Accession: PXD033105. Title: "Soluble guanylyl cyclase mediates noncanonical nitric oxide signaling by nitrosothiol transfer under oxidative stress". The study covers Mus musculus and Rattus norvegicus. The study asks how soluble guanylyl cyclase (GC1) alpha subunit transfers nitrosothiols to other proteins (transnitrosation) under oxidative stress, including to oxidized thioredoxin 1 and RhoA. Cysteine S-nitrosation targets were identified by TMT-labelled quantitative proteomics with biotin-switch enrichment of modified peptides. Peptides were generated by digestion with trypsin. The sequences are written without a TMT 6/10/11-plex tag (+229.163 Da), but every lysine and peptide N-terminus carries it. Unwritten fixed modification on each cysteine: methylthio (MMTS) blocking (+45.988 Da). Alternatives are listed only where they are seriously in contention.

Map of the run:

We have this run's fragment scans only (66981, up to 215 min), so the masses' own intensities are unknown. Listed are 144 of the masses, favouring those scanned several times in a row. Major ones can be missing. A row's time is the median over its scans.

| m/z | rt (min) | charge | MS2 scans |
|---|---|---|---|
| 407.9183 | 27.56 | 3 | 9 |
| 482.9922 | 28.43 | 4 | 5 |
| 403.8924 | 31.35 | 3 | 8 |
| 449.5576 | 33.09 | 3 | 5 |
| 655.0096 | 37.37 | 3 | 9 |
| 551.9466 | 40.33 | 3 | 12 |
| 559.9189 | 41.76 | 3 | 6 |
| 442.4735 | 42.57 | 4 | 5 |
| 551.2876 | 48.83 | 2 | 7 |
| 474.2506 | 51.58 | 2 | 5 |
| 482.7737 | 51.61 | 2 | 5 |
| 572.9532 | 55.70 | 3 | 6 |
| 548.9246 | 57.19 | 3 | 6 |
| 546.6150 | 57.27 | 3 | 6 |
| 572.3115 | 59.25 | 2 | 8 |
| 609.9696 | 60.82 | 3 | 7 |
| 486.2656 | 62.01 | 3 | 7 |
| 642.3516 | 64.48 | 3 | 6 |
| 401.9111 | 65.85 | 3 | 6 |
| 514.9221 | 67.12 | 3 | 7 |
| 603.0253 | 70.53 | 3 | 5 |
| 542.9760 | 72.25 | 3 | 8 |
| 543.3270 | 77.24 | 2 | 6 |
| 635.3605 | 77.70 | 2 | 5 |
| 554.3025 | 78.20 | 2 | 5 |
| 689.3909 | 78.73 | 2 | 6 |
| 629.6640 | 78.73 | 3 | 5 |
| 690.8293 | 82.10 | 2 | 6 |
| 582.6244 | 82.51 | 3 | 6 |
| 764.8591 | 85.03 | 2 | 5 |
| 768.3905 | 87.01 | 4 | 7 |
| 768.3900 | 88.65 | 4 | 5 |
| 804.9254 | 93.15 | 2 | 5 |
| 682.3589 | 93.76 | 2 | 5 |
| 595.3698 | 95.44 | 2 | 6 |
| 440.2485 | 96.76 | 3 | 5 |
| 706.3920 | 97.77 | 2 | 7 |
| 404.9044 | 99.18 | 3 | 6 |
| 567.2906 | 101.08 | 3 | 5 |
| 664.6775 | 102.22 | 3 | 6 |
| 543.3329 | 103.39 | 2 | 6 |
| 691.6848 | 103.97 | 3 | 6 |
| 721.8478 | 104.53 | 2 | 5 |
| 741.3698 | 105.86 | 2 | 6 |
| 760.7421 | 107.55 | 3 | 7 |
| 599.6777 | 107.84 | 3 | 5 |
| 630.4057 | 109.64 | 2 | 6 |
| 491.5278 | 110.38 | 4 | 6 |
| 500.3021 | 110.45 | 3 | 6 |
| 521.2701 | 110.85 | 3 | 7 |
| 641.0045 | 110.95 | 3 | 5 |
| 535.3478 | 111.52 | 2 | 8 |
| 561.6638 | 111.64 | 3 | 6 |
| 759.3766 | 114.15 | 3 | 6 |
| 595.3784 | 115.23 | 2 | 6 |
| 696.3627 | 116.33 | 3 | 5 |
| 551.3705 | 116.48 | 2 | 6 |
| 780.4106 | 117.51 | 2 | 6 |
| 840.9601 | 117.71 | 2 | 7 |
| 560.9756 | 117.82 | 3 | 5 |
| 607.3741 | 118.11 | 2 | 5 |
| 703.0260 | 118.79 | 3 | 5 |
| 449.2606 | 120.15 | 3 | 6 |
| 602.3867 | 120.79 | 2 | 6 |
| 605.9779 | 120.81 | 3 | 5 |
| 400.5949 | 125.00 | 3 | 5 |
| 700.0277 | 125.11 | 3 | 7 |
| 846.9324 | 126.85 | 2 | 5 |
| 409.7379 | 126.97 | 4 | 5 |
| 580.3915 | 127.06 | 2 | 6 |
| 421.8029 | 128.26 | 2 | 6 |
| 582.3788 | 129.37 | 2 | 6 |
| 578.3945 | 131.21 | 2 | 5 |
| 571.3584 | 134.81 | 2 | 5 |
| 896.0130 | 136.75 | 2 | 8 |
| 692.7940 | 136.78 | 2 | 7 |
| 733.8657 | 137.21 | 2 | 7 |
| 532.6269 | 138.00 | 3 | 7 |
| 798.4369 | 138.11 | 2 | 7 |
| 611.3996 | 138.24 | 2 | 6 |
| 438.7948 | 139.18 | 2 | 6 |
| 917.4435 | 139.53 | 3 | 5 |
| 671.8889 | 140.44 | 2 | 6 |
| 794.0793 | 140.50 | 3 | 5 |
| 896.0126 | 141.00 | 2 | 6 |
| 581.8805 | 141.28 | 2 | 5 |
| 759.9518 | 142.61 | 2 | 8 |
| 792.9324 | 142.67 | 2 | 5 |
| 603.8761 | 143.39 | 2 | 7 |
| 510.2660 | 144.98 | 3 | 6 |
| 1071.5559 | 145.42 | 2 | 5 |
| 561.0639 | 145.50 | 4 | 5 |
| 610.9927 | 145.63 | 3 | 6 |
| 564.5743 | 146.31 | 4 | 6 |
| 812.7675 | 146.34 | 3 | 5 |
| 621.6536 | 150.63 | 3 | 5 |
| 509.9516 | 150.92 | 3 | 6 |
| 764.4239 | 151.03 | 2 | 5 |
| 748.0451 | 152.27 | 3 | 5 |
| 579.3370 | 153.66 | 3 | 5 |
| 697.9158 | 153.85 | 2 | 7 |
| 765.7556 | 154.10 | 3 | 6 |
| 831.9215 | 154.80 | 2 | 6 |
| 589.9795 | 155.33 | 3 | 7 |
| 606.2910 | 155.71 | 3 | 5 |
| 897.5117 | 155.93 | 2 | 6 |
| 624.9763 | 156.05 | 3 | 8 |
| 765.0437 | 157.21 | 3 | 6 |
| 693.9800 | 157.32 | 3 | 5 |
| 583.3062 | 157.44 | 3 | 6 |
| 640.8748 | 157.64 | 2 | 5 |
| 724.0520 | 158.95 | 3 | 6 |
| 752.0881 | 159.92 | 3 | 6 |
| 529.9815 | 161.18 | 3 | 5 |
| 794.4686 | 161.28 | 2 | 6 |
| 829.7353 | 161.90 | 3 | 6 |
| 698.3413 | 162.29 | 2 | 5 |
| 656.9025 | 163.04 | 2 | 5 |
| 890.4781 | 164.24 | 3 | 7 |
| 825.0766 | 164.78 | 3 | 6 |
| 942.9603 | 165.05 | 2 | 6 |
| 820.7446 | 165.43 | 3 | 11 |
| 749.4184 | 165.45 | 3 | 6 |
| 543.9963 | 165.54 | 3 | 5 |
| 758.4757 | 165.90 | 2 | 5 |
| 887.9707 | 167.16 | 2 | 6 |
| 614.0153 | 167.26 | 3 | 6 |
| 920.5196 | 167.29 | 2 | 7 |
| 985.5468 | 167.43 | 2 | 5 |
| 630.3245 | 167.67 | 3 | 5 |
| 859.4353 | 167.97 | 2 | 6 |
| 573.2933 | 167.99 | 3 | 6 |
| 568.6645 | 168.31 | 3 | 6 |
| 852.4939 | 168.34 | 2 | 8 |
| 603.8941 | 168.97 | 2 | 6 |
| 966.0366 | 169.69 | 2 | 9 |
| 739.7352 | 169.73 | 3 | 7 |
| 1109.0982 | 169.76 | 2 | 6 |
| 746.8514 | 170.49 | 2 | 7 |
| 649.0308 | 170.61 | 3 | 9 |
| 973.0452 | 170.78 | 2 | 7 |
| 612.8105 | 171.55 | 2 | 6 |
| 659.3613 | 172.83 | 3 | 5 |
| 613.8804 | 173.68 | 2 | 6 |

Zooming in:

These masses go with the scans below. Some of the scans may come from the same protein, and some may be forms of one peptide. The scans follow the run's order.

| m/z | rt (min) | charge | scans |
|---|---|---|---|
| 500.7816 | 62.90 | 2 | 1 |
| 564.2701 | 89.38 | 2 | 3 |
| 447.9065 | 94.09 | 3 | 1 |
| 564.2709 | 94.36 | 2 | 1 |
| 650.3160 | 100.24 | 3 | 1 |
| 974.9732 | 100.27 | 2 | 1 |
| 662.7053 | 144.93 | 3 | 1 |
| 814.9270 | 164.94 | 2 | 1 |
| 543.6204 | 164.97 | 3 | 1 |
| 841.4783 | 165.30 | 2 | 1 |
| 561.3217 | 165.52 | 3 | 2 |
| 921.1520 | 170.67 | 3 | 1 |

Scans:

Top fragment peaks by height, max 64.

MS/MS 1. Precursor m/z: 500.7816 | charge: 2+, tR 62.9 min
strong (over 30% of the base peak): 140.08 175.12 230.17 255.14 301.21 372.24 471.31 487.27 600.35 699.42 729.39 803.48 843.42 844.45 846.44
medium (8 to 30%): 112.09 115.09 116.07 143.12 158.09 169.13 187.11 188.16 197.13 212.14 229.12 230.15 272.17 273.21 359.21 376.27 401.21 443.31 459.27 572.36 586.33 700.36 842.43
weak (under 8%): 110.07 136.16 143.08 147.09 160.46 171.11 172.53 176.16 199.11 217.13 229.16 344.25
Identified fragments:
- 112.09: immonium R-NH3
- 158.09: y1-NH3
- 175.12: y1
- 230.17: whole tag
- 255.14: y2-NH3
- 272.17: y2
- 273.21: a1
- 301.21: b1
- 401.21: y3
- 459.27: a3
- 487.27: b3
- 572.36: a4
- 600.35: b4
- 700.36: y6
- 729.39: b5
Best hit: ADAIEPR
How sure: good, 95%

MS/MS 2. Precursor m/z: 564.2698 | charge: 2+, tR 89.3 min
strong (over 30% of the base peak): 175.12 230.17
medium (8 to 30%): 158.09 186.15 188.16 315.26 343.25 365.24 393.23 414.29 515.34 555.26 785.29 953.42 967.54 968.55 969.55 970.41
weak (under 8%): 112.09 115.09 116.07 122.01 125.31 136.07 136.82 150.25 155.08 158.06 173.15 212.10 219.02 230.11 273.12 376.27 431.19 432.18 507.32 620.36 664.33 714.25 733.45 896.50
Identified fragments:
- 112.09: immonium R-NH3
- 158.09: y1-NH3
- 175.12: y1
- 230.17: whole tag
- 273.12: y2-NH3
- 315.26: a1
- 343.25: b1
- 414.29: b2
- 515.34: b3
- 555.26: precursor-H2O++
- 664.33: b4
- 714.25: y6
- 785.29: y7
- 953.42: b7
Best hit: LATCSSDR
How sure: firm, 98%

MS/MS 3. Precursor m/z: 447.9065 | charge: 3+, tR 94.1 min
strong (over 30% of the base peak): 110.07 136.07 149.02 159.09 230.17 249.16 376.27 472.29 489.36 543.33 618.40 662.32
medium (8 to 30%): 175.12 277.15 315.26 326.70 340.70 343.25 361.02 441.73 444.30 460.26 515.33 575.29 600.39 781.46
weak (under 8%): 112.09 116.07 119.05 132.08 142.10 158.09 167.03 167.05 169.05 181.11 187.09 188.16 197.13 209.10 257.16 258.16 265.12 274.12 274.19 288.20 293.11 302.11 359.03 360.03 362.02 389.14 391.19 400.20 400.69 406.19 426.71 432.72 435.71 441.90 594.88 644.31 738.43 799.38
Identified fragments:
- 110.07: immonium H
- 112.09: immonium R-NH3
- 158.09: y1-NH3
- 159.09: immonium W
- 175.12: y1
- 181.11: int AH-CO
- 209.10: int AH
- 230.17: whole tag
- 257.16: y2-NH3
- 274.12: int DW-CO
- 274.19: y2
- 302.11: int DW
- 315.26: a1
- 340.70: b4++
- 343.25: b1
- 389.14: int SDW
- 391.19: y6-H2O++
- 400.20: y6++
- 426.71: y7-H2O++
- 432.72: b6-H2O++
- 435.71: y7++
- 441.73: b6++
- 441.90: precursor-H2O+++
- 444.30: a2
- 460.26: y3
- 472.29: b2
- 515.33: a3
- 543.33: b3
- 575.29: y4
- 644.31: y5-H2O
- 662.32: y5
- 799.38: y6
Best hit: LEAHSDWVR
How sure: firm, 99%

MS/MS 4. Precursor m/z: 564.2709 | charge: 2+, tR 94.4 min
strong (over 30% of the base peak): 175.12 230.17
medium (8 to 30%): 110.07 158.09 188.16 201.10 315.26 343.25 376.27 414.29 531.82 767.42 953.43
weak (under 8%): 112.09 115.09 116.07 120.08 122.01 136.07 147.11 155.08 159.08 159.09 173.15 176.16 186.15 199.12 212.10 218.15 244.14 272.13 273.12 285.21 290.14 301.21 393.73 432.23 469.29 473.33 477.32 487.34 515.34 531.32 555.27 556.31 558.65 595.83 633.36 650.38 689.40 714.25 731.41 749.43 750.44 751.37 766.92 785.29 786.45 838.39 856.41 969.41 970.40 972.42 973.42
Same precursor as scan 2, but 5 min later. Shared peaks include scan 2's b1, b2, b3, b7, y1, y6 and y7.
Identified fragments:
- 112.09: immonium R-NH3
- 158.09: y1-NH3
- 175.12: y1
- 230.17: whole tag
- 272.13: y2-H2O
- 273.12: y2-NH3
- 290.14: y2
- 315.26: a1
- 343.25: b1
- 414.29: b2
- 487.34: a3
- 515.34: b3
- 555.27: precursor-H2O++
- 714.25: y6
- 751.37: b5
- 785.29: y7
- 838.39: b6
- 953.43: b7
Best hit: LATCSSDR
How sure: firm, 99%

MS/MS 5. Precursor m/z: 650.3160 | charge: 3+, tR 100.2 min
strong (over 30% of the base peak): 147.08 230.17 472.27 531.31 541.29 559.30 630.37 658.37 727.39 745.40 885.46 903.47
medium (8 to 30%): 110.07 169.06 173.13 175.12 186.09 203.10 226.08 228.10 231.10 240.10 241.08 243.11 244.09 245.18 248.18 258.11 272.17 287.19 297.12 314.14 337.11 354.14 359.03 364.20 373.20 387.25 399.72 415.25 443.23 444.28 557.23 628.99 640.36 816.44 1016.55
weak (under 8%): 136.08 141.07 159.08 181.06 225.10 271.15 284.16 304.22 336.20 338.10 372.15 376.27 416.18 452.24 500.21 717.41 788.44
Identified fragments:
- 141.07: int SA-H2O
- 147.08: y1
- 159.08: int SA
- 186.09: int QG
- 203.10: int TE-CO
- 226.08: int NE-H2O
- 230.17: whole tag
- 231.10: int TE
- 243.11: int QN
- 244.09: int NE
- 258.11: y2-H2O
- 287.19: b1
- 314.14: int GQQ
- 372.15: y3-H2O
- 373.20: int ASIT
- 387.25: a2
- 415.25: b2
- 416.18: int TEGQ
- 444.28: a3
- 472.27: b3
- 500.21: y4-H2O
- 531.31: a4
- 541.29: b4-H2O
- 559.30: b4
- 630.37: a5
- 640.36: b5-H2O
- 658.37: b5
- 717.41: a6
- 727.39: b6-H2O
- 745.40: b6
- 788.44: a7
- 816.44: b7
- 885.46: b8-H2O
- 903.47: b8
- 1016.55: b9
Best hit: GQGSVSASITEGQQNEQ
How sure: firm, 99%

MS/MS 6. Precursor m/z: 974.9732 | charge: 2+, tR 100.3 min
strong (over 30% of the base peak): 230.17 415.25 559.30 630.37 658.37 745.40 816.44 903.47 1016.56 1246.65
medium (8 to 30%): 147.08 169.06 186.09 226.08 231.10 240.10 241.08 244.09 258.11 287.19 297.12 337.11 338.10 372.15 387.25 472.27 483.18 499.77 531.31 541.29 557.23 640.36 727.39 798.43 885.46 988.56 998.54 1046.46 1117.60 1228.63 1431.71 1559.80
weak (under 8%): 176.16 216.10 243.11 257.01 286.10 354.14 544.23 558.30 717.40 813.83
Same neutral mass as scan 5, at another charge and at about the same time. The peaks in common include that scan's b3, b4, b5, b6, b7, b8, b9 and y1.
Identified fragments:
- 147.08: y1
- 186.09: int QG
- 216.10: int NE-CO
- 226.08: int NE-H2O
- 230.17: whole tag
- 231.10: int TE
- 243.11: int QN
- 244.09: int NE
- 258.11: y2-H2O
- 287.19: b1
- 372.15: y3-H2O
- 387.25: a2
- 415.25: b2
- 472.27: b3
- 531.31: a4
- 541.29: b4-H2O
- 559.30: b4
- 630.37: a5
- 640.36: b5-H2O
- 658.37: b5
- 717.40: a6
- 727.39: b6-H2O
- 745.40: b6
- 798.43: b7-H2O
- 816.44: b7
- 885.46: b8-H2O
- 903.47: b8
- 988.56: a9
- 998.54: b9-H2O
- 1016.56: b9
- 1046.46: y9
- 1117.60: b10
- 1228.63: b11-H2O
- 1246.65: b11
- 1431.71: b13
Best hit: GQGSVSASITEGQQNEQ
How sure: firm, 99%

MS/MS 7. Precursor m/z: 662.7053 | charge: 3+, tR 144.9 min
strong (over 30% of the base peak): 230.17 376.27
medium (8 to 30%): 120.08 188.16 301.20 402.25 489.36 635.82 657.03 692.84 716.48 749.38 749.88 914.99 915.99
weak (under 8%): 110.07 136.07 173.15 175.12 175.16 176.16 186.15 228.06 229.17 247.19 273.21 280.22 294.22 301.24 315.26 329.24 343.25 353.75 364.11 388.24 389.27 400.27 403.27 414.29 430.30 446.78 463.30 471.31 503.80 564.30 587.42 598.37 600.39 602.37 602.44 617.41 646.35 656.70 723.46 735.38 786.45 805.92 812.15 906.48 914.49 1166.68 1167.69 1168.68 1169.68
Identified fragments:
- 120.08: immonium F
- 230.17: whole tag
- 294.22: b1++
- 376.27: y1
- 403.27: b3++
- 446.78: b4++
- 489.36: y2
- 503.80: b6++
- 587.42: b1
- 602.44: y3
- 635.82: b8++
- 656.70: precursor-H2O+++
- 657.03: precursor-NH3+++
- 692.84: b9++
- 716.48: y4
- 749.38: b10++
- 749.88: b10++ M+1
- 805.92: b11++
Best hit: KFASGGCDNLIK
How sure: firm, 99%

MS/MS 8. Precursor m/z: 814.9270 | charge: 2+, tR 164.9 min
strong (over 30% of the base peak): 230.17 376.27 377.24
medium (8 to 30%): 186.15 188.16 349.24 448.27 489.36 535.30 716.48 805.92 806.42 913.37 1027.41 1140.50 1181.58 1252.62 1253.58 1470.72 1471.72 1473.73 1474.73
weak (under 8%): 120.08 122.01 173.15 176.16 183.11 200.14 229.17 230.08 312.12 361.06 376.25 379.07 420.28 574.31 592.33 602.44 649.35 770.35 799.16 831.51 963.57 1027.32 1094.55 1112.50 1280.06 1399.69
Compared with scan 7, the neutral mass is about 357.25 Da lighter. Shared peaks include that scan's y1, y2, y3 and y4.
Identified fragments:
- 120.08: immonium F
- 230.08: int DN
- 230.17: whole tag
- 349.24: a1
- 376.27: y1
- 377.24: b1
- 379.07: int CDN
- 420.28: a2
- 448.27: b2
- 489.36: y2
- 535.30: b3
- 574.31: b4-H2O
- 592.33: b4
- 602.44: y3
- 649.35: b5
- 716.48: y4
- 805.92: precursor-H2O++
- 806.42: precursor-NH3++
- 831.51: y5
- 913.37: b7
- 1027.41: b8
- 1094.55: y8
- 1112.50: a9
- 1140.50: b9
- 1181.58: y9
- 1252.62: y10
- 1253.58: b10
Best hit: FASGGCDNLIK
How sure: firm, 99%

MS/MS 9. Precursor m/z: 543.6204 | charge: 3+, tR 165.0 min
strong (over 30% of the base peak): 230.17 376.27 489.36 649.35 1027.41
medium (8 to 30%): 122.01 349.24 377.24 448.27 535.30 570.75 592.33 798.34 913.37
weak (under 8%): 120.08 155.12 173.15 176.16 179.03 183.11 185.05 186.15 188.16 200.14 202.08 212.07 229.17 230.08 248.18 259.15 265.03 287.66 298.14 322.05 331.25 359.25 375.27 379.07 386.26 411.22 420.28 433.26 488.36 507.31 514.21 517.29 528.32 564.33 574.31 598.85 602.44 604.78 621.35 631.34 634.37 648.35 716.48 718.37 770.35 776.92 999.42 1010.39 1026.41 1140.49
The same neutral mass as scan 8, in a different charge state and at about the same time. Recurring here: that scan's b5, b7, b8, b9, y1, y2, y3 and y4.
Identified fragments:
- 120.08: immonium F
- 202.08: int SGG
- 230.08: int DN
- 230.17: whole tag
- 265.03: int CD
- 322.05: int GCD
- 349.24: a1
- 359.25: y1-NH3
- 376.27: y1
- 377.24: b1
- 379.07: int CDN
- 420.28: a2
- 448.27: b2
- 489.36: y2
- 507.31: a3
- 517.29: b3-H2O
- 535.30: b3
- 564.33: a4
- 574.31: b4-H2O
- 592.33: b4
- 602.44: y3
- 621.35: a5
- 631.34: b5-H2O
- 649.35: b5
- 716.48: y4
- 770.35: a6
- 798.34: b6
- 913.37: b7
- 999.42: a8
- 1010.39: b8-NH3
- 1027.41: b8
- 1140.49: b9
Best hit: FASGGCDNLIK
How sure: firm, 99%

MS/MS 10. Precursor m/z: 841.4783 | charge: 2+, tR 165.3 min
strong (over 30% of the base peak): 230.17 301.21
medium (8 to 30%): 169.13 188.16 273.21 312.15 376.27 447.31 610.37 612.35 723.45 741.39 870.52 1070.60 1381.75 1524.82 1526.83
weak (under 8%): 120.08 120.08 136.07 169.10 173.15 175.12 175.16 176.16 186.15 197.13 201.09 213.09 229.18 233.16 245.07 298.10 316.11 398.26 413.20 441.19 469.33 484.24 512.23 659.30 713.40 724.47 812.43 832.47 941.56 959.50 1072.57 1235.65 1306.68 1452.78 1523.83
Identified fragments:
- 120.08: immonium F
- 136.07: immonium Y
- 169.13: int PV-CO
- 197.13: int PV
- 201.09: int EA
- 230.17: whole tag
- 245.07: int DE
- 273.21: a1
- 298.10: int DEA-H2O
- 301.21: b1
- 312.15: int PVD
- 316.11: int DEA
- 376.27: y1
- 398.26: b2
- 441.19: int PVDE
- 447.31: y2
- 469.33: a3
- 512.23: int PVDEA
- 610.37: y3
- 612.35: b4
- 659.30: int PVDEAF
- 713.40: a5
- 723.45: y4
- 741.39: b5
- 812.43: b6
- 832.47: precursor-H2O++
- 870.52: y5
- 941.56: y6
- 959.50: b7
- 1070.60: y7
- 1072.57: b8
- 1235.65: b9
- 1306.68: b10
- 1381.75: y10
Best hit: APVDEAFLYAK
How sure: firm, 99%

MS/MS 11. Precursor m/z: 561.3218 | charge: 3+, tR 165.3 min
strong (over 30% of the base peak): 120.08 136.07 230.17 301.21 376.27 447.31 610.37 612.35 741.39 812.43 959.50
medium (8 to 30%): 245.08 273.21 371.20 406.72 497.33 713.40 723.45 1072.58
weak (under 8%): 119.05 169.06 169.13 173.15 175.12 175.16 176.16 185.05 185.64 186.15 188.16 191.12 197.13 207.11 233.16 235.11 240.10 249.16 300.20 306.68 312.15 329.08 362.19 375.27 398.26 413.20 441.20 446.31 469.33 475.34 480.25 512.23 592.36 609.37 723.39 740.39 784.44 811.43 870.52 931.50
Same neutral mass as scan 10, at another charge and at about the same time. Recurring here: scan 10's b6, b7, b8, y1, y2, y3, y4 and y5.
Identified fragments:
- 120.08: immonium F
- 136.07: immonium Y
- 169.13: int PV-CO
- 197.13: int PV
- 207.11: int YA-CO
- 230.17: whole tag
- 235.11: int YA
- 245.08: int DE
- 273.21: a1
- 301.21: b1
- 312.15: int PVD
- 376.27: y1
- 398.26: b2
- 441.20: int PVDE
- 447.31: y2
- 469.33: a3
- 497.33: b3
- 512.23: int PVDEA
- 592.36: y3-H2O
- 610.37: y3
- 612.35: b4
- 713.40: a5
- 723.45: y4
- 741.39: b5
- 784.44: a6
- 812.43: b6
- 870.52: y5
- 931.50: a7
- 959.50: b7
- 1072.58: b8
Best hit: APVDEAFLYAK
How sure: firm, 99%

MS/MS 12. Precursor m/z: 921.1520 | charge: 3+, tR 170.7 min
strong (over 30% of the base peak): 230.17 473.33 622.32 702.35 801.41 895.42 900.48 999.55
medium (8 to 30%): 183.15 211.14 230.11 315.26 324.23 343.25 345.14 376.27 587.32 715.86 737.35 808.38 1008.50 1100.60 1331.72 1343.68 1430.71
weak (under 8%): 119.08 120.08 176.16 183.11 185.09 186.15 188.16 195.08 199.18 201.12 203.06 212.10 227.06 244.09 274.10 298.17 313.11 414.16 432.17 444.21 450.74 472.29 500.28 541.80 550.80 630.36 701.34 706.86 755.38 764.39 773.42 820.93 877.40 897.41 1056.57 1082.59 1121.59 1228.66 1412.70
Identified fragments:
- 183.11: int VT-H2O
- 183.15: int PL-CO
- 185.09: int SP
- 201.12: int VT
- 203.06: int DS
- 211.14: int PL
- 212.10: int TQ-H2O
- 230.11: int TQ
- 230.17: whole tag
- 244.09: int QD
- 274.10: int SAD
- 298.17: int SPL
- 315.26: a1
- 324.23: int PLI
- 343.25: b1
- 345.14: int TQD
- 376.27: y1
- 432.17: int TQDS
- 444.21: int VTQD
- 472.29: b2
- 473.33: y2
- 587.32: b3
- 622.32: y3
- 702.35: b4
- 737.35: y4
- 773.42: a5
- 801.41: b5
- 808.38: y5
- 877.40: y6-H2O
- 895.42: y6
- 900.48: b6
- 999.55: b7
- 1008.50: y7
- 1082.59: b8-H2O
- 1100.60: b8
- 1121.59: y8
- 1228.66: b9
- 1331.72: y10
- 1343.68: b10
- 1412.70: b11-H2O
- 1430.71: b11
Best hit: IEDDVVVTQDSPLILSADCPK
How sure: firm, 99%

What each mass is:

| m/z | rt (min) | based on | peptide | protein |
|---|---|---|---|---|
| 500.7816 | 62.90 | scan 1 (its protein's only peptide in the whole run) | ADAIEPR | Baalc (or a close relative) (rests on one peptide) |
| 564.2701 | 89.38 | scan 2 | LATCSSDR | Sec13 |
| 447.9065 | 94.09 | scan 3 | LEAHSDWVR | Sec13 |
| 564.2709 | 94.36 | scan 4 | LATCSSDR | Sec13 |
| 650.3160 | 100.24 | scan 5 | GQGSVSASITEGQQNEQ | Sec13 |
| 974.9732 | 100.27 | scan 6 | GQGSVSASITEGQQNEQ | Sec13 |
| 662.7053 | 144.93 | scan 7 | KFASGGCDNLIK | Sec13 |
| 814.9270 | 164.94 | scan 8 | FASGGCDNLIK | Sec13 |
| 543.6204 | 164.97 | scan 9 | FASGGCDNLIK | Sec13 |
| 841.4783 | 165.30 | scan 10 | APVDEAFLYAK | Xpnpep3 |
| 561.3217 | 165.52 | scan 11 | APVDEAFLYAK | Xpnpep3 |
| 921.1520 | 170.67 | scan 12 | IEDDVVVTQDSPLILSADCPK | Xpnpep3 |

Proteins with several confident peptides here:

- Scans 2, 3, 4, 5, 6, 7, 8 and 9: 5 peptides of Protein SEC13 homolog (Sec13, Q5XFW8, Rattus norvegicus). These scans cover residues 28-35, 181-192, 208-216 and 306-322 of its 322 residues.
- Scans 10, 11 and 12: 2 peptides of Xaa-Pro aminopeptidase 3 (Xpnpep3, B5DEQ3, Rattus norvegicus). These scans cover residues 275-285 and 473-493 of its 506 residues.